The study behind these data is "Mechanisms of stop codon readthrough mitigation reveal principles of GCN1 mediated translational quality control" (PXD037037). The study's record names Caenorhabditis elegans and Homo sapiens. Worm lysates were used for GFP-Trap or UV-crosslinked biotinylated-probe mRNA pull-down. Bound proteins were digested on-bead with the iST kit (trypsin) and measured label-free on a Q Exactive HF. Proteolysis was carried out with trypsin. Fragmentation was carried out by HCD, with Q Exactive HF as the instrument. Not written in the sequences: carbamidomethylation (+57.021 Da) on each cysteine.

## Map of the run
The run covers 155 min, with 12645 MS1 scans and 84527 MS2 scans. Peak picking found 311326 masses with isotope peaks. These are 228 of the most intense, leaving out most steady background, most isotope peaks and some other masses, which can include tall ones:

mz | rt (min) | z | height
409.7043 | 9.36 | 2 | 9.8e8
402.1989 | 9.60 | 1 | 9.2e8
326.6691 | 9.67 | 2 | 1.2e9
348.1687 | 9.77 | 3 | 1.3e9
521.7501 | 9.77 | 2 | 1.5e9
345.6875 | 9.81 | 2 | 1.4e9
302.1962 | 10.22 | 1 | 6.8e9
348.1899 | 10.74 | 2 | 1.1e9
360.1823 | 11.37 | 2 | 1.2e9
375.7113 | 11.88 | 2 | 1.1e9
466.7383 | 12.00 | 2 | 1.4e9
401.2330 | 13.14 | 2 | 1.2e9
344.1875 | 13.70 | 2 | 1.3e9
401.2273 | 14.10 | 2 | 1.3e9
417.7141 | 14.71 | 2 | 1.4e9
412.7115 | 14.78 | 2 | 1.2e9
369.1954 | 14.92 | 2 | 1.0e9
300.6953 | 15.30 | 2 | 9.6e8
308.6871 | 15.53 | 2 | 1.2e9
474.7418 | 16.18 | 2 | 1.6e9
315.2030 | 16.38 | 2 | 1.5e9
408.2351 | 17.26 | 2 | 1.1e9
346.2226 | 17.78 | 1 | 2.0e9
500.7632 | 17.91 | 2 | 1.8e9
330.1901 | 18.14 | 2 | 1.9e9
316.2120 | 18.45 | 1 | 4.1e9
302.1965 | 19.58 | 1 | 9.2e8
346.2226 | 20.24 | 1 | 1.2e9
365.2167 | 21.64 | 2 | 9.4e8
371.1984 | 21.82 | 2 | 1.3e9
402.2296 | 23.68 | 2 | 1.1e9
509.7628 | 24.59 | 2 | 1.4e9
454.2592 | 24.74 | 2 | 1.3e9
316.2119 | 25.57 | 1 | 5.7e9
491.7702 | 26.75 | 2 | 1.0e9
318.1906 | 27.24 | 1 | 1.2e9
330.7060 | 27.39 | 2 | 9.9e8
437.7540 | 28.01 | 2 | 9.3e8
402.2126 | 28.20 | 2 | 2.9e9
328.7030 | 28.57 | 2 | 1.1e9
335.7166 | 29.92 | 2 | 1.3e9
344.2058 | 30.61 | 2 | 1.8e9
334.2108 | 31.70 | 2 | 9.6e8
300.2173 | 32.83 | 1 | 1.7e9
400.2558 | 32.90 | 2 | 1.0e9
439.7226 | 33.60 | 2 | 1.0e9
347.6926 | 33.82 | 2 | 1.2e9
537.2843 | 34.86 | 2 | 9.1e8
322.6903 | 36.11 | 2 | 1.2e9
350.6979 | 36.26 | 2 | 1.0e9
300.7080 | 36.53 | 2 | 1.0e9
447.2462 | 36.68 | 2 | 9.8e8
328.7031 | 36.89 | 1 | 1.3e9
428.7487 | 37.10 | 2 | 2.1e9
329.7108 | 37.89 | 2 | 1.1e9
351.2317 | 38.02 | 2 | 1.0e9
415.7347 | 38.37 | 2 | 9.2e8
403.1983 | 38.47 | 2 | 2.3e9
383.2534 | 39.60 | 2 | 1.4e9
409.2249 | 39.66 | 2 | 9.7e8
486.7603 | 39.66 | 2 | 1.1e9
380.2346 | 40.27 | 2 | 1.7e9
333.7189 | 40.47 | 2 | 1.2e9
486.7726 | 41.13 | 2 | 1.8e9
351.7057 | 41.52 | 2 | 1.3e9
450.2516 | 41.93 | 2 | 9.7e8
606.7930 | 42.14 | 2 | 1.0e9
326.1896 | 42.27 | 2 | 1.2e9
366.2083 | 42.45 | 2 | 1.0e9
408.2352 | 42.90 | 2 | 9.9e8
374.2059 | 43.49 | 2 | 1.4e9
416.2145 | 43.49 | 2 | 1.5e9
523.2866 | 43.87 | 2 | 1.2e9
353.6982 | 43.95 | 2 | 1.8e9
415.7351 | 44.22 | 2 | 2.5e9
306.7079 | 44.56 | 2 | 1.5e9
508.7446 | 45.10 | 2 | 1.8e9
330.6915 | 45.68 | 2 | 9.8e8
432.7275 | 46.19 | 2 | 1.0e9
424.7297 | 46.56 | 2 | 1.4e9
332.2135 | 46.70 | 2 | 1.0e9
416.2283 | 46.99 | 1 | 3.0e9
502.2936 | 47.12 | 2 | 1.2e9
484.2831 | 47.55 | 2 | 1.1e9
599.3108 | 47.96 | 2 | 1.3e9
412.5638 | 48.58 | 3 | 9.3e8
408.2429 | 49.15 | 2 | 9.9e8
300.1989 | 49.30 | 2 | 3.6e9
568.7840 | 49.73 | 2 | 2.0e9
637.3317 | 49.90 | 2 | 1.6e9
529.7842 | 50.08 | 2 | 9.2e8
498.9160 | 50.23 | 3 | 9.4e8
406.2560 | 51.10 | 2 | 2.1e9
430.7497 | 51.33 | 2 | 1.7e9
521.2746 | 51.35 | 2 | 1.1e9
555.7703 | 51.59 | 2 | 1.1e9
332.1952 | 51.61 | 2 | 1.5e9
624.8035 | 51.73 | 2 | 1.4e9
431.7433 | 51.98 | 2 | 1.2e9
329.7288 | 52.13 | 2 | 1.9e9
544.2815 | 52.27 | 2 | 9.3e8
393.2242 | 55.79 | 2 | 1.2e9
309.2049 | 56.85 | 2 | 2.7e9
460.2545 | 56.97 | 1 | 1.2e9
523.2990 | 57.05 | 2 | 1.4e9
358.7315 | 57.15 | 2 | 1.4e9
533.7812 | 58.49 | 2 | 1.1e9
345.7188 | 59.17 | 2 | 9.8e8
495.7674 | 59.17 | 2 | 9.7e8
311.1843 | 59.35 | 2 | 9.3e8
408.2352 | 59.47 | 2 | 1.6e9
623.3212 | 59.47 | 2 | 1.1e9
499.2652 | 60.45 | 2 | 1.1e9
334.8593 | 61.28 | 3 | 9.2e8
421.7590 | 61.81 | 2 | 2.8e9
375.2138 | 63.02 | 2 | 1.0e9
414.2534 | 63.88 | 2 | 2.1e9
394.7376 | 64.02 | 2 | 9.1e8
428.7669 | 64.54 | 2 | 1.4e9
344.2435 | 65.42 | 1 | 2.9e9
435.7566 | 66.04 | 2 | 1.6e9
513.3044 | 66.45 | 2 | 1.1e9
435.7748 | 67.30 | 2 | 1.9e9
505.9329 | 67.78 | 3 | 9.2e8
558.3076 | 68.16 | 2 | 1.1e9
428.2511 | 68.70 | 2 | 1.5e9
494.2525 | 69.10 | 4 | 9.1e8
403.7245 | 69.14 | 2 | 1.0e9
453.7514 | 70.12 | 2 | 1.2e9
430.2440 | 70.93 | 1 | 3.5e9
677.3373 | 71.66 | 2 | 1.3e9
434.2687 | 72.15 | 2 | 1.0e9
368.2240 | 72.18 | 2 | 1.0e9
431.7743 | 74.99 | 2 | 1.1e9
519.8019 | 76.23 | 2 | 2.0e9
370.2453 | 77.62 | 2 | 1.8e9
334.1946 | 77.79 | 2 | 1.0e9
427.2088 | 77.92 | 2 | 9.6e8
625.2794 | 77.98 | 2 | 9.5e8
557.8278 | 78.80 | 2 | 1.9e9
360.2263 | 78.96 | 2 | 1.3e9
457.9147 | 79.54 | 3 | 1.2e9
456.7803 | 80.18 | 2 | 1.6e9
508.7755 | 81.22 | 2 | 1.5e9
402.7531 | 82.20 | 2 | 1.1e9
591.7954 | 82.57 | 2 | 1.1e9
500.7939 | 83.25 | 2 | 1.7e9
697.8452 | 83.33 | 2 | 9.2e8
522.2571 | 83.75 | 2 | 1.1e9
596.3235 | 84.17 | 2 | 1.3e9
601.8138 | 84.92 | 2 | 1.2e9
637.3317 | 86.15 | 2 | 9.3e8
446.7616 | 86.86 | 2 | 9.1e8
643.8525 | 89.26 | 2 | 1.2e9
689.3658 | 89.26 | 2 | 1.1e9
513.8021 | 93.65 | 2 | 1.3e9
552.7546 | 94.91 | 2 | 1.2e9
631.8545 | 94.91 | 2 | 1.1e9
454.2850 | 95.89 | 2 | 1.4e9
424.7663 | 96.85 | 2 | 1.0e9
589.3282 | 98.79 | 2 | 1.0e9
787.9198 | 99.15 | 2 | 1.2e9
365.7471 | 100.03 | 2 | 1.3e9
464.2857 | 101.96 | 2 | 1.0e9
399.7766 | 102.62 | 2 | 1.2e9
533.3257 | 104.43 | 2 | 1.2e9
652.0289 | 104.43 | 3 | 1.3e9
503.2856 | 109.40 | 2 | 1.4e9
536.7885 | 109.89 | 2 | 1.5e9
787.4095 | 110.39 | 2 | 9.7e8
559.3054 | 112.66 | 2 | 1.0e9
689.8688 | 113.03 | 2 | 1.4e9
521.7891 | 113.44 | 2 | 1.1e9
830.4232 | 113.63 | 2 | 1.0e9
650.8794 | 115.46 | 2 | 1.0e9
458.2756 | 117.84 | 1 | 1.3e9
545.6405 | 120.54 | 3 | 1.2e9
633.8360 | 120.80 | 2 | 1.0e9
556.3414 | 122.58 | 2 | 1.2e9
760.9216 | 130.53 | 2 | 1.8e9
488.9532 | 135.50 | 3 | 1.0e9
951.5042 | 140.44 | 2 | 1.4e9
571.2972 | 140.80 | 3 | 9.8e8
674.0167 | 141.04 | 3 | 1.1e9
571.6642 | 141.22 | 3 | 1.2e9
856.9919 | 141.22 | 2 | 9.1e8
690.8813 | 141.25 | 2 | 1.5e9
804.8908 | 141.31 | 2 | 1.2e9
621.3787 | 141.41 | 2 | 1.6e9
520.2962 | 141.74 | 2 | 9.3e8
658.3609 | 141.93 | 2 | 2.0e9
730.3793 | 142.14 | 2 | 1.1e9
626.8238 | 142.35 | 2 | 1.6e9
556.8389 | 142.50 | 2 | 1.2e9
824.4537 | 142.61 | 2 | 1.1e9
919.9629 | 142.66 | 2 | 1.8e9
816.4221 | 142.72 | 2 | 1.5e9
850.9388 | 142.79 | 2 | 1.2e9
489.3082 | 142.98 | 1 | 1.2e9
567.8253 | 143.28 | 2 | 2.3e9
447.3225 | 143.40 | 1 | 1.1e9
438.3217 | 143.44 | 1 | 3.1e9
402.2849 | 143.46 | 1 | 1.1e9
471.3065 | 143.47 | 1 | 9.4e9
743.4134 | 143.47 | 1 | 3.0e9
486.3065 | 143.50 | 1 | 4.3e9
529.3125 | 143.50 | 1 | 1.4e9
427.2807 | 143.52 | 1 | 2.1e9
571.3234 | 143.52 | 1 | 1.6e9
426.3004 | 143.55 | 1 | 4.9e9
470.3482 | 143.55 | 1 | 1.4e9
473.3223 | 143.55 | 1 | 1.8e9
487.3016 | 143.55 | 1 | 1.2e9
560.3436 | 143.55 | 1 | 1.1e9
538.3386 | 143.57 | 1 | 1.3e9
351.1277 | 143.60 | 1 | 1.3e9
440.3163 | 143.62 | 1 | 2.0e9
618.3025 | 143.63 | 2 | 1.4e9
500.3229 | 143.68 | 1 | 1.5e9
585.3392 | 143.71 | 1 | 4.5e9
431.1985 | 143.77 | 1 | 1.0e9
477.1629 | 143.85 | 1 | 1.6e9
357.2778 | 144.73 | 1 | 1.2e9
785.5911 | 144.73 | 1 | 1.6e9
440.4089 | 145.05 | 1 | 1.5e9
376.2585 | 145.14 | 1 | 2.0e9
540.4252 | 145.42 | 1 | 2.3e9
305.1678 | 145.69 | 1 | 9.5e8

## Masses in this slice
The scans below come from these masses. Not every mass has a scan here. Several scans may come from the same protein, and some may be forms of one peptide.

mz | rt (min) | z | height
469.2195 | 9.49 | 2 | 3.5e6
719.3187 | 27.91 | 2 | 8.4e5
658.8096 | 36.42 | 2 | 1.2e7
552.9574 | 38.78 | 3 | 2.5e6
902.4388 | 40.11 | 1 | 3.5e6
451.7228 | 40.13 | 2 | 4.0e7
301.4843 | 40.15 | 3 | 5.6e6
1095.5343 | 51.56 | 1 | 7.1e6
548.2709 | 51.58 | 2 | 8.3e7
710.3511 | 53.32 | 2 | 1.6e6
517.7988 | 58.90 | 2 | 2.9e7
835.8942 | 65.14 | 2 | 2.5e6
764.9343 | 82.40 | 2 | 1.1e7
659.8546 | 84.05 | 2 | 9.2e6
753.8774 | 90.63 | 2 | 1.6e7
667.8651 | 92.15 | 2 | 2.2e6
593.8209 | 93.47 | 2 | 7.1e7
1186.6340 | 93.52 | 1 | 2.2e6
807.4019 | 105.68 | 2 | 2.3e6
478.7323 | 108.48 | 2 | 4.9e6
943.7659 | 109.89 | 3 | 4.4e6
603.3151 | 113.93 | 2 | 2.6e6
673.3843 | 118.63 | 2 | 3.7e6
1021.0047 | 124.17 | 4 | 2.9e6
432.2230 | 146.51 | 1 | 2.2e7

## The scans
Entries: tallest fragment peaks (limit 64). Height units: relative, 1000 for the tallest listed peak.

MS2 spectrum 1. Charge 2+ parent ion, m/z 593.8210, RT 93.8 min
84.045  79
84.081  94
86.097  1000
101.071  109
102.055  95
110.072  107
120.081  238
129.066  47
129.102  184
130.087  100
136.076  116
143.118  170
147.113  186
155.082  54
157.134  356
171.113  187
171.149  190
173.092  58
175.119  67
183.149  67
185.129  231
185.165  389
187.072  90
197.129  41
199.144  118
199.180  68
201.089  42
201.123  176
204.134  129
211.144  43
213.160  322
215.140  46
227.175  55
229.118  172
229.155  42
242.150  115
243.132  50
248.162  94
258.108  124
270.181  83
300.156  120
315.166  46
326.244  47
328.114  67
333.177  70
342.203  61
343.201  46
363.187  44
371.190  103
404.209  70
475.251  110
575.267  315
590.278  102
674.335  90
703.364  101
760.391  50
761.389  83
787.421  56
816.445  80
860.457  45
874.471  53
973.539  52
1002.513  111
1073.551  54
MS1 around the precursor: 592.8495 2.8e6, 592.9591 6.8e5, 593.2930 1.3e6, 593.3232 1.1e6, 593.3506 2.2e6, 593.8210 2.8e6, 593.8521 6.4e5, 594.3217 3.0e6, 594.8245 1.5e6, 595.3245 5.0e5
What each peak is:
| m/z | ion |
|---|---|
| 147.113 | y_1 +K |
| 248.162 | y_2 +T |
| 363.187 | y_3 +D |
| 575.267 | y_5 +PD |
| 674.335 | y_6 +V |
| 787.421 | y_7 +I |
| 171.113 | b_2 +GL |
| 270.181 | b_3 +V |
| 129.102 | y_1-H2O |
| 130.087 | y_1-NH3 |
| 143.118 | a_2 |
| 328.114 | int(PDD) |
| 342.203 | int(LVE) |
| 84.045 | Imm-E-H2O |
| 84.081 | Imm-K-NH3 |
| 86.097 | Imm-L/I |
| 102.055 | Imm-E |
Peptide matches:
1) GLVEIVPDDTK at M+1 - highly likely
From: Mesocentin (dig-1, Q09165)

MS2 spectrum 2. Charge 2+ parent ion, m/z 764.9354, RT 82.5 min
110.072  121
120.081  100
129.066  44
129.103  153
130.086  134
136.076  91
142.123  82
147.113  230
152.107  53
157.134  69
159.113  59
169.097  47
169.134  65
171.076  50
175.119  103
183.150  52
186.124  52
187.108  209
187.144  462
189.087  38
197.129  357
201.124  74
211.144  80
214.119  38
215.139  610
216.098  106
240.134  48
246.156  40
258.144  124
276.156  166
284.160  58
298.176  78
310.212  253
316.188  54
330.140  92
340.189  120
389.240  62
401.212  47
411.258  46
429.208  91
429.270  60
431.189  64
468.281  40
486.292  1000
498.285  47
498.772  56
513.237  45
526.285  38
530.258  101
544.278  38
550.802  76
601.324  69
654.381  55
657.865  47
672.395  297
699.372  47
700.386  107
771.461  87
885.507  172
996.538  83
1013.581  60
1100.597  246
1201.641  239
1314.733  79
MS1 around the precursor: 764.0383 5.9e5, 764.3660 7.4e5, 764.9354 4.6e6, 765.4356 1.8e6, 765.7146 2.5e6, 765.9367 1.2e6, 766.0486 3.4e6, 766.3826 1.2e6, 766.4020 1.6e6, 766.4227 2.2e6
What each peak is: -
Peptide matches: no confident match

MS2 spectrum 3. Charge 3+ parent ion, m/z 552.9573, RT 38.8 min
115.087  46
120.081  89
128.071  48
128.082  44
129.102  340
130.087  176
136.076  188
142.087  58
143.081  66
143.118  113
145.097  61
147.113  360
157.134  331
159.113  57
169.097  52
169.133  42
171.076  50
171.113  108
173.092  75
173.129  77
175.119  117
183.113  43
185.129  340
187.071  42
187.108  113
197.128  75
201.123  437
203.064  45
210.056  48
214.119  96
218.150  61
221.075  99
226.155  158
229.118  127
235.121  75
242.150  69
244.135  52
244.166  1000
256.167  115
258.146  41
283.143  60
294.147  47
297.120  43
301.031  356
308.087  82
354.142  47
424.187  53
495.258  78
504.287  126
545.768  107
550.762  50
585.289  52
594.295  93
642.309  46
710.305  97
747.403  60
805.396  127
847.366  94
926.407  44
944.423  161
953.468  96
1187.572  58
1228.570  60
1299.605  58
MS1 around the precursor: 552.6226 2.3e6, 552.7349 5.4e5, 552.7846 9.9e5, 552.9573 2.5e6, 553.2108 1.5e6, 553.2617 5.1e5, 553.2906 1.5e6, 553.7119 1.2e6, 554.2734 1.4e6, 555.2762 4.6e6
What each peak is:
| m/z | ion |
|---|---|
| 147.113 | y_1 +K |
| 244.166 | y_2 +P |
| 953.468 | y_9 |
| 545.768 | y_10²⁺ +H |
| 1187.572 | y_11 +P |
| 594.295 | y_11²⁺ |
| 185.129 | b_2 +IA |
| 256.167 | b_3 +A |
| 129.102 | y_1-H2O |
| 130.087 | y_1-NH3 |
| 226.155 | y_2-H2O |
| 585.289 | y_11-H2O²⁺ |
| 642.309 | y_12-H2O²⁺ |
| 157.134 | a_2 |
| 242.150 | int(AAV) |
| 354.142 | int(HTD) |
Peptide matches:
1) IAAVNPHGEGIHTDPK at M+1 - highly likely
From: Mesocentin (dig-1, Q09165)

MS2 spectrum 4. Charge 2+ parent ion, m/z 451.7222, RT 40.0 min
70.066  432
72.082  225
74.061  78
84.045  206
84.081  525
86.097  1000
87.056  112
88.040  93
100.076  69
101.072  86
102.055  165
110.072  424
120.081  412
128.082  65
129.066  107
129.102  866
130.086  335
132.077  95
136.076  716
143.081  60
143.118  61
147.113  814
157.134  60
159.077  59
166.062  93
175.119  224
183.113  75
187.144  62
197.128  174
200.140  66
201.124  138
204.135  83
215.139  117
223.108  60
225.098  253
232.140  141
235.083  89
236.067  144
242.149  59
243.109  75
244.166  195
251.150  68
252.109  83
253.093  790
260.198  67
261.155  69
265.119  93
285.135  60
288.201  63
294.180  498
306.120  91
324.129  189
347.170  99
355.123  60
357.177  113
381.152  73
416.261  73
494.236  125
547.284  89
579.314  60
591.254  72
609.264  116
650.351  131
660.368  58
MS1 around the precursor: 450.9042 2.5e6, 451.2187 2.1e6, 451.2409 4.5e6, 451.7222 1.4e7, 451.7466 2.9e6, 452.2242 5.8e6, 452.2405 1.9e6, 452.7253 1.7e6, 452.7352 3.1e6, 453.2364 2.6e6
What each peak is:
| m/z | ion |
|---|---|
| 147.113 | y_1 +K |
| 294.180 | y_2 +F |
| 579.314 | y_5 +GLD |
| 650.351 | y_6 +A |
| 253.093 | b_2 +DH |
| 324.129 | b_3 +A |
| 381.152 | b_4 +G |
| 494.236 | b_5 +L |
| 609.264 | b_6 +D |
| 129.102 | y_1-H2O |
| 130.086 | y_1-NH3 |
| 235.083 | b_2-H2O |
| 306.120 | b_3-H2O |
| 591.254 | b_6-H2O |
| 88.040 | a_1 |
| 225.098 | a_2 |
| 101.072 | int(AG-CO) |
| 129.066 | int(AG) |
| 242.149 | int(AGL) |
| 357.177 | int(AGLD) |
| 84.081 | Imm-K-NH3 |
| 86.097 | Imm-L/I |
| 110.072 | Imm-H |
| 120.081 | Imm-F |
Peptide matches:
1) DHAGLDFK - almost certain
From: Putative phospholipase B-like 3 (Y54F10AM.8, Q9BL07)

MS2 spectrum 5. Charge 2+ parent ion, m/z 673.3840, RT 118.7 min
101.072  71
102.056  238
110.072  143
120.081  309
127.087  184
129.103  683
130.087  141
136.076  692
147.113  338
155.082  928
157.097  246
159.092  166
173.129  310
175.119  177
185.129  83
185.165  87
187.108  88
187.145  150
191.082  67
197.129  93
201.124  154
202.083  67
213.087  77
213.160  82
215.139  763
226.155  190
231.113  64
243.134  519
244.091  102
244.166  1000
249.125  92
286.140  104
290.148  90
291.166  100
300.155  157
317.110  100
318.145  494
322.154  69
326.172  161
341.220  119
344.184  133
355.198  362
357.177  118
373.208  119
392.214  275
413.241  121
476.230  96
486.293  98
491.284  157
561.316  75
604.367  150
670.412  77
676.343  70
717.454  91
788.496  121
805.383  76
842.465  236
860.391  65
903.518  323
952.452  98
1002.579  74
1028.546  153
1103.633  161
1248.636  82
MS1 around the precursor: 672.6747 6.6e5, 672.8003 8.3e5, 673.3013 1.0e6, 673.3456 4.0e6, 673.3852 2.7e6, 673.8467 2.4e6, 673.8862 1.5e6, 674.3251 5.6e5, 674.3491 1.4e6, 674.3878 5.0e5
What each peak is:
| m/z | ion |
|---|---|
| 147.113 | y_1 +K |
| 291.166 | y_3 +GS |
| 392.214 | y_4 +T |
| 491.284 | y_5 +V |
| 604.367 | y_6 +L |
| 717.454 | y_7 +L |
| 788.496 | y_8 +A |
| 903.518 | y_9 +D |
| 1002.579 | y_10 +V |
| 1103.633 | y_11 +T |
| 243.134 | b_2 +LE |
| 344.184 | b_3 +T |
| 129.103 | y_1-H2O |
| 130.087 | y_1-NH3 |
| 326.172 | b_3-H2O |
| 215.139 | a_2 |
| 286.140 | int(VDA) |
| 300.155 | int(DAL) |
| 413.241 | int(DALL) |
| 102.056 | Imm-E |
Peptide matches:
1) LETVDALLVTGSK - almost certain
From: Uncharacterized protein ZK1073.1 (ZK1073.1, O02485)

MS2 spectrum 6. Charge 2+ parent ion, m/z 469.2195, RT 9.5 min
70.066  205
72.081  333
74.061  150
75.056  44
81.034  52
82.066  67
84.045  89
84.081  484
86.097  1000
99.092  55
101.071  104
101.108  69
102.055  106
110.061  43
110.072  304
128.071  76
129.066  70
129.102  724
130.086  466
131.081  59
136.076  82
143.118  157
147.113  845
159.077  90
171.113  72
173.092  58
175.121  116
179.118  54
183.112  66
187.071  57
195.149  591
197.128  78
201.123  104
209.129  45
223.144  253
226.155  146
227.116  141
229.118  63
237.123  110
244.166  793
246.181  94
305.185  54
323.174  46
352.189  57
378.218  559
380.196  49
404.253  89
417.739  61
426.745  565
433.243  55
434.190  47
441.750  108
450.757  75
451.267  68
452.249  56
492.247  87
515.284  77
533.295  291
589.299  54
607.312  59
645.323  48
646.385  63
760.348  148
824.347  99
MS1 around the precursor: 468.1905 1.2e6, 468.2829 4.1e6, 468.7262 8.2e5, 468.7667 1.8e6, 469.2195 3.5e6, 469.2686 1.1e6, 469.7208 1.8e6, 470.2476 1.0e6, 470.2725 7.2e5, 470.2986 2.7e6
What each peak is:
| m/z | ion |
|---|---|
| 147.113 | y_1 +K |
| 305.185 | y_3 +GT |
| 433.243 | y_4 +Q |
| 824.347 | y_7 +DM[+15.9949]E |
| 229.118 | b_2 +ID |
| 129.102 | y_1-H2O |
| 130.086 | y_1-NH3 |
| 645.323 | y_6-CH4SO |
| 760.348 | y_7-CH4SO |
| 201.123 | a_2 |
| 74.061 | Imm-T |
| 84.045 | Imm-E-H2O |
| 84.081 | Imm-K-NH3 |
| 86.097 | Imm-L/I |
| 101.071 | Imm-Q |
| 101.108 | Imm-K |
| 102.055 | Imm-E |
Peptide matches:
1) IDM[+15.9949]EQGTK - almost certain
From: Intron-binding protein aquarius (emb-4, Q9U1Q7)

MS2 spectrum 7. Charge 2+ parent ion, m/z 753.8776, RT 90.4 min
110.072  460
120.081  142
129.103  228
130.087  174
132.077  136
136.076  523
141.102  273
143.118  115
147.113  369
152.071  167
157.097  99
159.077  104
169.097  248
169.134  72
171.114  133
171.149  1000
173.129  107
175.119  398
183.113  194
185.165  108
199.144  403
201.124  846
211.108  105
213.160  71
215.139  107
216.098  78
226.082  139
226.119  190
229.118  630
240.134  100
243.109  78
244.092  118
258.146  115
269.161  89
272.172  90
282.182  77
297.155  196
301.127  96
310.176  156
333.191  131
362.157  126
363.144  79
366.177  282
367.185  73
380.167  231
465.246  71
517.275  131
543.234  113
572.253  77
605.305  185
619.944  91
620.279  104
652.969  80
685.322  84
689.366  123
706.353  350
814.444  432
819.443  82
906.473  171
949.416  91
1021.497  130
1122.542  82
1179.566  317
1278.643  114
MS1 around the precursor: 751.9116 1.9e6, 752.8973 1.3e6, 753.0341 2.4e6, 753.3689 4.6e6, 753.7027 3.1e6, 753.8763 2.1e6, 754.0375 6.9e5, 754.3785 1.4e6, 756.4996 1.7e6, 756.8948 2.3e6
What each peak is:
| m/z | ion |
|---|---|
| 147.113 | y_1 +K |
| 333.191 | y_2 +W |
| 605.305 | y_6 |
| 706.353 | y_7 +T |
| 819.443 | y_8 +I |
| 906.473 | y_9 +S |
| 1021.497 | y_10 +D |
| 1122.542 | y_11 +T |
| 1179.566 | y_12 +G |
| 1278.643 | y_13 +V |
| 229.118 | b_2 +EV |
| 129.103 | y_1-H2O |
| 130.087 | y_1-NH3 |
| 211.108 | b_2-H2O |
| 310.176 | b_3-H2O |
| 201.124 | a_2 |
| 216.098 | int(TGG) |
| 240.134 | int(VGT-H2O) |
| 258.146 | int(VGT) |
Peptide matches:
1) EVVGTDSITGGSAWK - almost certain
From: MIR domain-containing protein (CELE_R12E2.13, O61793)

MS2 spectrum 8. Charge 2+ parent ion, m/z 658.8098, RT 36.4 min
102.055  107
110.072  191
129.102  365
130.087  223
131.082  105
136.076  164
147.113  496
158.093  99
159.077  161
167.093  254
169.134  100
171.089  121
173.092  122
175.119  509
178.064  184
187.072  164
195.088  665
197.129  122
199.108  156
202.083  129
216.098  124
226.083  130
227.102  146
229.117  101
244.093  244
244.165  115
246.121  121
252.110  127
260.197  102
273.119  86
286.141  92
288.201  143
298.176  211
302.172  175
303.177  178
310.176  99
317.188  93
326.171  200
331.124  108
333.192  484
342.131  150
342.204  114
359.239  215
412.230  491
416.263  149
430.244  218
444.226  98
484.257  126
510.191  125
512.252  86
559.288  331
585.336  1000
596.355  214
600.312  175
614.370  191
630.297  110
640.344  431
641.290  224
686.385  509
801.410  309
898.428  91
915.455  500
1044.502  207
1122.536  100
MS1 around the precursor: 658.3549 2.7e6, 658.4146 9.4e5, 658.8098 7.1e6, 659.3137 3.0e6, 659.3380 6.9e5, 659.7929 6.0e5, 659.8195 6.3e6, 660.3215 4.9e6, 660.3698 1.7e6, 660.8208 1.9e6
What each peak is:
| m/z | ion |
|---|---|
| 175.119 | y_1 +R |
| 288.201 | y_2 +L |
| 359.239 | y_3 +A |
| 585.336 | y_5 +PE |
| 686.385 | y_6 +T |
| 801.410 | y_7 +D |
| 915.455 | y_8 +N |
| 1044.502 | y_9 +E |
| 159.077 | b_2 +AS |
| 273.119 | b_3 +N |
| 158.093 | y_1-NH3 |
| 898.428 | y_8-NH3 |
| 131.082 | a_2 |
| 331.124 | int(SNE) |
| 102.055 | Imm-E |
Peptide matches:
1) ASNENDTPEALR - almost certain
From: Protein transport protein SEC23 (sec-23, Q9U2Z1)

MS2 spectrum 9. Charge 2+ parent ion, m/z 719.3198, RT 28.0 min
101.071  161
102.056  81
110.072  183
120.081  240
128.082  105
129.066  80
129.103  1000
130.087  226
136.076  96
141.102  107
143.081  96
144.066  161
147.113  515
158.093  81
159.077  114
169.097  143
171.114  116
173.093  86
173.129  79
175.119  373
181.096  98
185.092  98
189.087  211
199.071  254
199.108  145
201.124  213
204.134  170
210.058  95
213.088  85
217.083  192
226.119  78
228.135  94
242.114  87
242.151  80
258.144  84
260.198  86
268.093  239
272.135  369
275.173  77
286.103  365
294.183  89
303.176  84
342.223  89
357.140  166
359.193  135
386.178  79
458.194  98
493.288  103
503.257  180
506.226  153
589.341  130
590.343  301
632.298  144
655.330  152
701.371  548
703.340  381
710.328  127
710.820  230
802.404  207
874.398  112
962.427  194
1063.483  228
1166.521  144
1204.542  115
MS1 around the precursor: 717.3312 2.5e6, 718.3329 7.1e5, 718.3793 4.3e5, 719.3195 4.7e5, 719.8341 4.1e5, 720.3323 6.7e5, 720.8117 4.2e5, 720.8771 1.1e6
What each peak is:
| m/z | ion |
|---|---|
| 147.113 | y_1 +K |
| 204.134 | y_2 +G |
| 275.173 | y_3 +A |
| 503.257 | y_5 +NN |
| 632.298 | y_6 +E |
| 703.340 | y_7 +A |
| 802.404 | y_8 +V |
| 962.427 | y_9 +C |
| 1063.483 | y_10 +T |
| 217.083 | b_2 +DT |
| 129.103 | y_1-H2O |
| 130.087 | y_1-NH3 |
| 258.144 | y_3-NH3 |
| 1204.542 | y_12-NH3 |
| 199.071 | b_2-H2O |
| 286.103 | b_3-H2O |
| 357.140 | b_4-H2O |
| 458.194 | b_5-H2O |
| 189.087 | a_2 |
| 102.056 | Imm-E |
Peptide matches:
1) DTSATCVAENNAGK - almost certain
From: Mesocentin (dig-1, Q09165)

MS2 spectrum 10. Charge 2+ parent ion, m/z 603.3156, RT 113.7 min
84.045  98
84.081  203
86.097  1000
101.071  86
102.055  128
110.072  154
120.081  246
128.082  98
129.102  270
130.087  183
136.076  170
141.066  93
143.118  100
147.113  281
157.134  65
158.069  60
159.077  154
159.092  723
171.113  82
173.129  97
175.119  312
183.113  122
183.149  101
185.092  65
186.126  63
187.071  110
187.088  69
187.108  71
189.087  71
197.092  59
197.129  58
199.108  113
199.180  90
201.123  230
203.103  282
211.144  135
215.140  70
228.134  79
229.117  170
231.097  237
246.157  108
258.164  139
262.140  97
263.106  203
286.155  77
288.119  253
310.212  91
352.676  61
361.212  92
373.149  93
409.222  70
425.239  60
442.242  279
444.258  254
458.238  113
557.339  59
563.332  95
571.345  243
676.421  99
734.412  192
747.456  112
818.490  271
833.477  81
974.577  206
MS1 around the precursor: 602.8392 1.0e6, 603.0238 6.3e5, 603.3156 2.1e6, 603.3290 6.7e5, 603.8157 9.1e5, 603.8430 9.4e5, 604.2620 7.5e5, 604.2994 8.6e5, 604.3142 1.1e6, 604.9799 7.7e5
What each peak is:
| m/z | ion |
|---|---|
| 147.113 | y_1 +K |
| 262.140 | y_2 +D |
| 361.212 | y_3 +V |
| 571.345 | y_5 +PL |
| 734.412 | y_6 +Y |
| 833.477 | y_7 +V |
| 187.071 | b_2 +GE |
| 373.149 | b_3 +W |
| 129.102 | y_1-H2O |
| 130.087 | y_1-NH3 |
| 159.077 | a_2 |
| 310.212 | int(PLV) |
| 425.239 | int(PLVD) |
| 84.045 | Imm-E-H2O |
| 84.081 | Imm-K-NH3 |
| 86.097 | Imm-L/I |
| 102.055 | Imm-E |
| 136.076 | Imm-Y |
| 159.092 | Imm-W |
Peptide matches:
1) GEWVYPLVDK - almost certain
From: Mesocentin (dig-1, Q09165)

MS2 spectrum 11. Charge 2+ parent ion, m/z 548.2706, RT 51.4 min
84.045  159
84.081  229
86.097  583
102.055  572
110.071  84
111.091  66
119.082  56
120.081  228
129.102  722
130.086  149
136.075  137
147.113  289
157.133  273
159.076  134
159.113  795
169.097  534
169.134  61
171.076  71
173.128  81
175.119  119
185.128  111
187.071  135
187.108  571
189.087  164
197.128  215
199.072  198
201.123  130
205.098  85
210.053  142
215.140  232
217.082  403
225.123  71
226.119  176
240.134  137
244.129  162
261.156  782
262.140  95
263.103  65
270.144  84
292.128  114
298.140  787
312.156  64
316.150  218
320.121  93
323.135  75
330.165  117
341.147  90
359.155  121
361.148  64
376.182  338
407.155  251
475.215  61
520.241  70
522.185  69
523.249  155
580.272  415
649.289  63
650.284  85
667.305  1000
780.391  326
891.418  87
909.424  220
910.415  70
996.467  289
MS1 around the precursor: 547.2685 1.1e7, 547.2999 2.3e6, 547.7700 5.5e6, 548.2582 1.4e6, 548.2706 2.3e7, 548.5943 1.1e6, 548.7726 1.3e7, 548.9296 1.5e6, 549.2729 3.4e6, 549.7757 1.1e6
What each peak is:
| m/z | ion |
|---|---|
| 147.113 | y_1 +K |
| 261.156 | y_2 +N |
| 376.182 | y_3 +D |
| 523.249 | y_4 +F |
| 580.272 | y_5 +G |
| 667.305 | y_6 +S |
| 780.391 | y_7 +I |
| 909.424 | y_8 +E |
| 996.467 | y_9 +S |
| 187.108 | b_2 +VS |
| 316.150 | b_3 +E |
| 129.102 | y_1-H2O |
| 130.086 | y_1-NH3 |
| 244.129 | y_2-NH3 |
| 359.155 | y_3-NH3 |
| 649.289 | y_6-H2O |
| 650.284 | y_6-NH3 |
| 891.418 | y_8-H2O |
| 169.097 | b_2-H2O |
| 298.140 | b_3-H2O |
| 159.113 | a_2 |
| 173.128 | int(IS-CO) |
| 189.087 | int(SE-CO) |
| 199.072 | int(SE-H2O) |
| 201.123 | int(IS) |
| 205.098 | int(GF) |
| 217.082 | int(SE) |
| 263.103 | int(FD) |
| 292.128 | int(SGF) |
| 312.156 | int(SEI-H2O) |
| 320.121 | int(GFD) |
| 330.165 | int(SEI) |
| 407.155 | int(SGFD) |
| 84.045 | Imm-E-H2O |
| 84.081 | Imm-K-NH3 |
| 86.097 | Imm-L/I |
| 102.055 | Imm-E |
| 120.081 | Imm-F |
Peptide matches:
1) VSEISGFDNK - almost certain
From: Putative phospholipase B-like 3 (Y54F10AM.8, Q9BL07)

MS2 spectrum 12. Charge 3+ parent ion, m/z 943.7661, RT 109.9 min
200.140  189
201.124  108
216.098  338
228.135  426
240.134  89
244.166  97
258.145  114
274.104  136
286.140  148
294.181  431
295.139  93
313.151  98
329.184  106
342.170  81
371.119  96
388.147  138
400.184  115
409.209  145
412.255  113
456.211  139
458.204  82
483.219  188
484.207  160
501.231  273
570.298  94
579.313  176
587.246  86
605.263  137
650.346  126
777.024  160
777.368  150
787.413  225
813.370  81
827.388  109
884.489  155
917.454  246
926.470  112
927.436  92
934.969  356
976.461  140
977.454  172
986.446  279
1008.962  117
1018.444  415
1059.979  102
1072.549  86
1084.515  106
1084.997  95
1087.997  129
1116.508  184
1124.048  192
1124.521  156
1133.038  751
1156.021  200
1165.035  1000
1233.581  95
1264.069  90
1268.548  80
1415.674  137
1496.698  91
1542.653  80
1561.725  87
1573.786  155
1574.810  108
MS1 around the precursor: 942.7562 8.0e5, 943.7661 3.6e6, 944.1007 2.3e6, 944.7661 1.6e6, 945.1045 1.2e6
Compared with scan 4, the neutral mass is about 1926.85 Da heavier. Shared peaks include scan 4's y_2, y_5 and y_6.
What each peak is:
| m/z | ion |
|---|---|
| 294.181 | y_2 +FK |
| 409.209 | y_3 +D |
| 579.313 | y_5 +GL |
| 650.346 | y_6 +A |
| 787.413 | y_7 +H |
| 1496.698 | y_13 |
| 927.436 | y_16²⁺ +EVE |
| 1008.962 | y_17²⁺ +Y |
| 1087.997 | y_19²⁺ +GT |
| 1116.508 | y_20²⁺ +G |
| 1165.035 | y_21²⁺ +P |
| 286.140 | b_3 +GDL |
| 400.184 | b_4 +N |
| 501.231 | b_5 +T |
| 813.370 | b_9 |
| 1268.548 | b_24²⁺ |
| 1084.515 | y_20-CH4SO²⁺ |
| 1133.038 | y_21-CH4SO²⁺ |
| 1156.021 | y_21-H2O²⁺ |
| 1264.069 | y_23-NH3²⁺ |
| 483.219 | b_5-H2O |
| 484.207 | b_5-NH3 |
| 258.145 | a_3 |
| 216.098 | int(GGT) |
| 295.139 | int(NTP-H2O) |
| 313.151 | int(NTP) |
| 329.184 | int(LNT) |
Peptide matches:
1) GDLNTPGGTYEVESM[+15.9949]GFRDHAGLDFK - almost certain
From: Putative phospholipase B-like 3 (Y54F10AM.8, Q9BL07)

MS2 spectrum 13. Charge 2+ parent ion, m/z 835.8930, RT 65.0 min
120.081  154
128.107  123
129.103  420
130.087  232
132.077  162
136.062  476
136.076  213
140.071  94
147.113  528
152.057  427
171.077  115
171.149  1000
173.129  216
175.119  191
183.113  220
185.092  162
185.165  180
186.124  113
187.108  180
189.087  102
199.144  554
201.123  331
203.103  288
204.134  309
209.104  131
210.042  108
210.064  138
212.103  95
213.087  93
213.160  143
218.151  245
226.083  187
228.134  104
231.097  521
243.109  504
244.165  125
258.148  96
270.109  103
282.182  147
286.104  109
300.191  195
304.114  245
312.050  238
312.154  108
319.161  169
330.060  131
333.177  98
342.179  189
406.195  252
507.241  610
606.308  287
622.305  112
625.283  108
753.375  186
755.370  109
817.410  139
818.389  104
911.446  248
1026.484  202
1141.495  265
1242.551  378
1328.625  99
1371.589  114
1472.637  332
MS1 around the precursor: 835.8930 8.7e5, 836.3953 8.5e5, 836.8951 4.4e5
What each peak is:
| m/z | ion |
|---|---|
| 147.113 | y_1 +K |
| 204.134 | y_2 +G |
| 319.161 | y_3 +D |
| 406.195 | y_4 +S |
| 507.241 | y_5 +T |
| 606.308 | y_6 +V |
| 753.375 | y_7 +F |
| 911.446 | y_9 +GT |
| 1026.484 | y_10 +D |
| 1141.495 | y_11 +D |
| 1242.551 | y_12 +T |
| 1371.589 | y_13 +E |
| 1472.637 | y_14 +T |
| 199.144 | b_2 +VV |
| 300.191 | b_3 +T |
| 129.103 | y_1-H2O |
| 130.087 | y_1-NH3 |
| 186.124 | y_2-H2O |
| 187.108 | y_2-NH3 |
| 282.182 | b_3-H2O |
| 171.149 | a_2 |
| 171.077 | int(TS-H2O) |
| 173.129 | int(VT-CO) |
| 183.113 | int(VT-H2O) |
| 189.087 | int(TS) |
| 201.123 | int(VT) |
| 203.103 | int(TE-CO) |
| 213.087 | int(TE-H2O) |
| 231.097 | int(TE) |
| 286.104 | int(TSD-H2O) |
| 304.114 | int(TSD) |
| 120.081 | Imm-F |
Peptide matches:
1) VVTETDDGTFVTSDGK - almost certain
From: Mesocentin (dig-1, Q09165)

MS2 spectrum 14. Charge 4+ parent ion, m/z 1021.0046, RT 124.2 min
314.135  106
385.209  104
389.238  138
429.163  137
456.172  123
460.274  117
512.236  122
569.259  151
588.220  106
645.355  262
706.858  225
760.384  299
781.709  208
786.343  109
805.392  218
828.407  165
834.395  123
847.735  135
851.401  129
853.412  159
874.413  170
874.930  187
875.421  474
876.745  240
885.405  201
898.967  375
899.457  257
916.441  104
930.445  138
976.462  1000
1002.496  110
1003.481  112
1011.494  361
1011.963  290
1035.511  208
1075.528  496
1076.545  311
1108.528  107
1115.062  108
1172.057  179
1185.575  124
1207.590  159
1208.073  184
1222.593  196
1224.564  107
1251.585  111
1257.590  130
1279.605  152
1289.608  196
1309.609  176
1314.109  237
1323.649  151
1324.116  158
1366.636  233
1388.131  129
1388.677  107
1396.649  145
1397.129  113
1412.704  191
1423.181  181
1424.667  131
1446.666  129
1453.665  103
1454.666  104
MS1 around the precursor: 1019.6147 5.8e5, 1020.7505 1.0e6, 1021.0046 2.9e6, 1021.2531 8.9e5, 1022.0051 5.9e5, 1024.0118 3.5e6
What each peak is:
| m/z | ion |
|---|---|
| 389.238 | y_3 +IEK |
| 460.274 | y_4 +A |
| 645.355 | y_6 +GQ |
| 760.384 | y_7 +D |
| 875.421 | y_8 +D |
| 976.462 | y_9 +T |
| 1075.528 | y_10 +V |
| 1222.593 | y_11 +F |
| 1309.609 | y_12 +S |
| 1366.636 | y_13 +G |
| 1453.665 | y_14 +S |
| 1423.181 | y_28²⁺ |
| 1289.608 | y_38³⁺ |
| 1076.545 | b_21-NH3²⁺ |
| 314.135 | int(PTD) |
| 429.163 | int(PTDD) |
| 1454.666 | y_14 iso1 |
Peptide matches:
1) VLPTDDSGNVVHPITRPDGTPLGTDASGSFVTDDGQAIEK at M+2 - highly likely
From: Mesocentin (dig-1, Q09165)

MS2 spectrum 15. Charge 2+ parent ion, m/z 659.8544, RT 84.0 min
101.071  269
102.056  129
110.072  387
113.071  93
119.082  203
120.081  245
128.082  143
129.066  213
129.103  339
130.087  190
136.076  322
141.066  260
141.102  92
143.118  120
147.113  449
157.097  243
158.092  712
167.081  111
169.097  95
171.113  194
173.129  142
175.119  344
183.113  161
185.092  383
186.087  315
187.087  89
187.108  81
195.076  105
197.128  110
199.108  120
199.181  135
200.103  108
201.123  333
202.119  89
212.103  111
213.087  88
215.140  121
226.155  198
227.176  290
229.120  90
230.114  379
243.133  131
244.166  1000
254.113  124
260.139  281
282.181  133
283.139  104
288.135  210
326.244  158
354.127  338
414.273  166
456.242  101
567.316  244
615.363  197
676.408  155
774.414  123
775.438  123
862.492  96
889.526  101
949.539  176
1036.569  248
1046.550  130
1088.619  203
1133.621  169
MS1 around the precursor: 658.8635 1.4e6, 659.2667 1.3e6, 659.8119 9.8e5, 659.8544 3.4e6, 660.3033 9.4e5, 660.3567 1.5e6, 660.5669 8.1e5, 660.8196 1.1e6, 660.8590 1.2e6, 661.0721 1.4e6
What each peak is:
| m/z | ion |
|---|---|
| 147.113 | y_1 +K |
| 244.166 | y_2 +P |
| 414.273 | y_4 +GL |
| 676.408 | y_6 +YV |
| 862.492 | y_8 +SV |
| 949.539 | y_9 +S |
| 1036.569 | y_10 +S |
| 1133.621 | y_11 +P |
| 567.316 | y_11²⁺ |
| 186.087 | b_2 +NA |
| 283.139 | b_3 +P |
| 129.103 | y_1-H2O |
| 130.087 | y_1-NH3 |
| 226.155 | y_2-H2O |
| 158.092 | a_2 |
| 136.076 | Imm-Y |
Peptide matches:
1) NAPSSSVYVGLPK - almost certain
From: Energy transducer TonB (CELE_ZK546.4, Q23522)

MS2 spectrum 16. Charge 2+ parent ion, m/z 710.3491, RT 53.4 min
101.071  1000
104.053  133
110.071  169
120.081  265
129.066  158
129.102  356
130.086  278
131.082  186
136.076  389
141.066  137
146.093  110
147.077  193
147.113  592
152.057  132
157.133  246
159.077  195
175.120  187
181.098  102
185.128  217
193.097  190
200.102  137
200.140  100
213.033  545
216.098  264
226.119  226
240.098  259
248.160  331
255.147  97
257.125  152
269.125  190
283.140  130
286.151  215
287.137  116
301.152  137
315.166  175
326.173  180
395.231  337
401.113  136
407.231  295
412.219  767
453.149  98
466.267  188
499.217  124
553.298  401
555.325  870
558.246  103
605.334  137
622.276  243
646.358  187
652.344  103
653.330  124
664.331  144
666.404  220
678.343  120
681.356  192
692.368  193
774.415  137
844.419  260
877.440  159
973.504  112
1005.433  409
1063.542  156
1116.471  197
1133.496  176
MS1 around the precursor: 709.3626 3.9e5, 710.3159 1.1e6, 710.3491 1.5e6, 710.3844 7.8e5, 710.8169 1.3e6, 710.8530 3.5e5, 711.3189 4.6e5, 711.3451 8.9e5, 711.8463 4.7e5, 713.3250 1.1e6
What each peak is:
| m/z | ion |
|---|---|
| 147.113 | y_1 +K |
| 407.231 | y_3 +PY |
| 605.334 | y_5 +PT |
| 877.440 | y_8 +SGQ |
| 1063.542 | y_10 +SV |
| 129.102 | y_1-H2O |
| 130.086 | y_1-NH3 |
| 101.071 | Imm-Q |
| 104.053 | Imm-M |
| 136.076 | Imm-Y |
Peptide matches:
1) MPQSVSGQPTPYK - more likely than not
From: NOT2/NOT3/NOT5 C-terminal domain-containing protein (ntl-2, Q10923), if the peptide is right

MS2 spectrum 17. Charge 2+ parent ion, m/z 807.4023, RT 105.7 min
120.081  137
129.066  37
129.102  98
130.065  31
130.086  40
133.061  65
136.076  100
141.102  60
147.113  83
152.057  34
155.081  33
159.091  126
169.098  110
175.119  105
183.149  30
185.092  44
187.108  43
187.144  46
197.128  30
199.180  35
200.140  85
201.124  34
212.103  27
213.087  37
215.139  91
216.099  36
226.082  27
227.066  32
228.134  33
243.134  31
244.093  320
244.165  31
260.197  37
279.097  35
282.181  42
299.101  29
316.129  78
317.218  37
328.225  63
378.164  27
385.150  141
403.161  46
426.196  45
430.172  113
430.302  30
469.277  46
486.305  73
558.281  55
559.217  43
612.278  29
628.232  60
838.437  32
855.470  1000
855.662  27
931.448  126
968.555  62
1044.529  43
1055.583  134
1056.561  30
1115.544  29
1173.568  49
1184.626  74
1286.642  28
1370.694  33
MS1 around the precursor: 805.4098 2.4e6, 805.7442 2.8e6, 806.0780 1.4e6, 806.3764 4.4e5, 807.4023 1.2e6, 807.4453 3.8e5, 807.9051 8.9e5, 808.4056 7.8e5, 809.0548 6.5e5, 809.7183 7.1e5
What each peak is:
| m/z | ion |
|---|---|
| 175.119 | y_1 +R |
| 486.305 | y_4 +PLT |
| 855.470 | y_9 |
| 968.555 | y_10 +I |
| 1055.583 | y_11 +S |
| 1184.626 | y_12 +E |
| 244.093 | b_2 +DQ |
| 430.172 | b_3 +W |
| 559.217 | b_4 +E |
| 469.277 | y_4-NH3 |
| 838.437 | y_9-NH3 |
| 226.082 | b_2-H2O |
| 227.066 | b_2-NH3 |
| 628.232 | b_5-H2O |
| 216.099 | a_2 |
| 129.066 | int(GA) |
| 141.102 | int(AP-CO) |
| 169.098 | int(AP) |
| 185.092 | int(PS) |
| 187.144 | int(LT-CO) |
| 197.128 | int(LT-H2O) |
| 201.124 | int(SI) |
| 215.139 | int(LT) |
| 282.181 | int(APL) |
| 316.129 | int(WE) |
| 385.150 | int(WES-H2O) |
| 403.161 | int(WES) |
| 159.091 | Imm-W |
Peptide matches:
1) DQWESIPSGGAPLTR - almost certain
From: Mesocentin (dig-1, Q09165)

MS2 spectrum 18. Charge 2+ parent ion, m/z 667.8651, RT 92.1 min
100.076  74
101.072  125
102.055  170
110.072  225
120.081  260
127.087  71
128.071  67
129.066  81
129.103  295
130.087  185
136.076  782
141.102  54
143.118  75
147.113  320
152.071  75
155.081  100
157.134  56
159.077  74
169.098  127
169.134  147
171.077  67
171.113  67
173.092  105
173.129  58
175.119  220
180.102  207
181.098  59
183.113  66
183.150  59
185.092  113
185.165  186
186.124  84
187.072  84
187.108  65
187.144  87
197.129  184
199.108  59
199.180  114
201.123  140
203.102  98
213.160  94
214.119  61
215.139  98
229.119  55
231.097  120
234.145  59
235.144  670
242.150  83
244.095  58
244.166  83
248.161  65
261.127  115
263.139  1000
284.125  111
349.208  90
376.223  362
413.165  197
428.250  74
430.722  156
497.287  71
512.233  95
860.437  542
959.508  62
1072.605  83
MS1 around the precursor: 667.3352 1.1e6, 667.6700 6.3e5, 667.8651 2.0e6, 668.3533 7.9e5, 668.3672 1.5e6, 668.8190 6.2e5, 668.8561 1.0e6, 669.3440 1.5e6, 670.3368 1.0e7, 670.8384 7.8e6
What each peak is:
| m/z | ion |
|---|---|
| 147.113 | y_1 +K |
| 248.161 | y_2 +T |
| 349.208 | y_3 +T |
| 860.437 | y_8 |
| 430.722 | y_8²⁺ |
| 959.508 | y_9 +V |
| 263.139 | b_2 +YV |
| 376.223 | b_3 +L |
| 129.103 | y_1-H2O |
| 130.087 | y_1-NH3 |
| 235.144 | a_2 |
| 141.102 | int(PA-CO) |
| 159.077 | int(AD-CO) |
| 169.098 | int(PA) |
| 169.134 | int(VP-CO) |
| 173.129 | int(VT-CO) |
| 183.113 | int(VT-H2O) |
| 185.092 | int(TT-H2O) |
| 185.165 | int(VL-CO) |
| 187.072 | int(AD) |
| 197.129 | int(VP) |
| 201.123 | int(VT) |
| 203.102 | int(TT) |
| 213.160 | int(VL) |
| 229.119 | int(EV) |
| 284.125 | int(PAD) |
| 413.165 | int(PADE) |
| 512.233 | int(PADEV) |
| 102.055 | Imm-E |
| 136.076 | Imm-Y |
Peptide matches:
1) YVLVPADEVTTK - almost certain
From: Mesocentin (dig-1, Q09165)

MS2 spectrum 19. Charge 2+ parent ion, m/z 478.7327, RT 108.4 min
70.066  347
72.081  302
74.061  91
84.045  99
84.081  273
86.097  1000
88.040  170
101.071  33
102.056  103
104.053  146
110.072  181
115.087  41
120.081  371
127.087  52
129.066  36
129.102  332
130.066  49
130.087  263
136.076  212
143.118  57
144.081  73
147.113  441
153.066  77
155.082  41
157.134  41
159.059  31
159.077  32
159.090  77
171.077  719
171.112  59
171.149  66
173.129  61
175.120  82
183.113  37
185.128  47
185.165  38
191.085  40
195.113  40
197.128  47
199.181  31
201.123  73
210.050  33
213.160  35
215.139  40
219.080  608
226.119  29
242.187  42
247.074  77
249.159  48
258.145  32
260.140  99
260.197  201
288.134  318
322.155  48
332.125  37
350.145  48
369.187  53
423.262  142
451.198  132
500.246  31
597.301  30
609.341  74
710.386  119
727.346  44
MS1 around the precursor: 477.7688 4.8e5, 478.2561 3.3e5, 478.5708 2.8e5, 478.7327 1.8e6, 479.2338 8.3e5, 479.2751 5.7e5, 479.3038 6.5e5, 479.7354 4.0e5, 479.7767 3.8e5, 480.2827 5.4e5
What each peak is:
| m/z | ion |
|---|---|
| 147.113 | y_1 +K |
| 260.197 | y_2 +L |
| 423.262 | y_3 +Y |
| 609.341 | y_4 +W |
| 710.386 | y_5 +T |
| 247.074 | b_2 +DM |
| 129.102 | y_1-H2O |
| 130.087 | y_1-NH3 |
| 242.187 | y_2-H2O |
| 88.040 | a_1 |
| 219.080 | a_2 |
| 260.140 | int(TW-CO) |
| 288.134 | int(TW) |
| 451.198 | int(TWY) |
| 74.061 | Imm-T |
| 84.081 | Imm-K-NH3 |
| 86.097 | Imm-L/I |
| 104.053 | Imm-M |
| 136.076 | Imm-Y |
| 159.090 | Imm-W |
Peptide matches:
1) DMTWYLK - almost certain
From: Putative phospholipase B-like 3 (Y54F10AM.8, Q9BL07)

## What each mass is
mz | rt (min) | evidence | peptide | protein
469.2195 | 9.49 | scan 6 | IDM[+15.9949]EQGTK | emb-4
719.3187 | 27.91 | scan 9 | DTSATCVAENNAGK | dig-1
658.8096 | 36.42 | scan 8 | ASNENDTPEALR | sec-23
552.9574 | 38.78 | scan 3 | IAAVNPHGEGIHTDPK at M+1 | dig-1
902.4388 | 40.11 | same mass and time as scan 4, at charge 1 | DHAGLDFK | Y54F10AM.8
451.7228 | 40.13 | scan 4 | DHAGLDFK | Y54F10AM.8
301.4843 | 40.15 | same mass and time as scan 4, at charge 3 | DHAGLDFK | Y54F10AM.8
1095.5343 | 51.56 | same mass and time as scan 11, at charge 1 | VSEISGFDNK | Y54F10AM.8
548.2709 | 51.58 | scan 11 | VSEISGFDNK | Y54F10AM.8
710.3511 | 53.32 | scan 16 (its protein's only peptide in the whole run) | MPQSVSGQPTPYK (uncertain) | ntl-2, if the peptide is right (rests on one peptide)
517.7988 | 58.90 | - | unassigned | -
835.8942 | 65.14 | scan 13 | VVTETDDGTFVTSDGK | dig-1
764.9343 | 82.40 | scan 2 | unassigned | -
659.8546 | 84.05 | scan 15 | NAPSSSVYVGLPK | Energy transducer TonB (Q23522)
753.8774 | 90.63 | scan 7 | EVVGTDSITGGSAWK | MIR domain-containing protein (O61793)
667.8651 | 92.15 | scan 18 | YVLVPADEVTTK | dig-1
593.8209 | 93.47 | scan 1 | GLVEIVPDDTK at M+1 | dig-1
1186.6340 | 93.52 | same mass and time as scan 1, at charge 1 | GLVEIVPDDTK at M+1 | dig-1
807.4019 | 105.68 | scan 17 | DQWESIPSGGAPLTR | dig-1
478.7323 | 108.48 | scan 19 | DMTWYLK | Y54F10AM.8
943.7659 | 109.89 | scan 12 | GDLNTPGGTYEVESM[+15.9949]GFRDHAGLDFK | Y54F10AM.8
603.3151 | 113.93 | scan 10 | GEWVYPLVDK | dig-1
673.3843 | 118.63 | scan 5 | LETVDALLVTGSK | ZK1073.1
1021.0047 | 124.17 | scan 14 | VLPTDDSGNVVHPITRPDGTPLGTDASGSFVTDDGQAIEK at M+2 | dig-1
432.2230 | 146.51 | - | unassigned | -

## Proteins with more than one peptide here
- Scans 1, 3, 9, 10, 13, 14, 17 and 18: 8 peptides of Mesocentin (dig-1, Q09165). These scans cover residues 1070-1085, 1259-1272, 1958-1972, 2267-2282, 6431-6442, 6742-6752, 6813-6822 and 8034-8073 of its 13100 residues.
- Scans 4, 11, 12 and 19: 4 peptides of Putative phospholipase B-like 3 (Y54F10AM.8, Q9BL07). These scans cover residues 393-399, 415-424 and 489-514 of its 581 residues.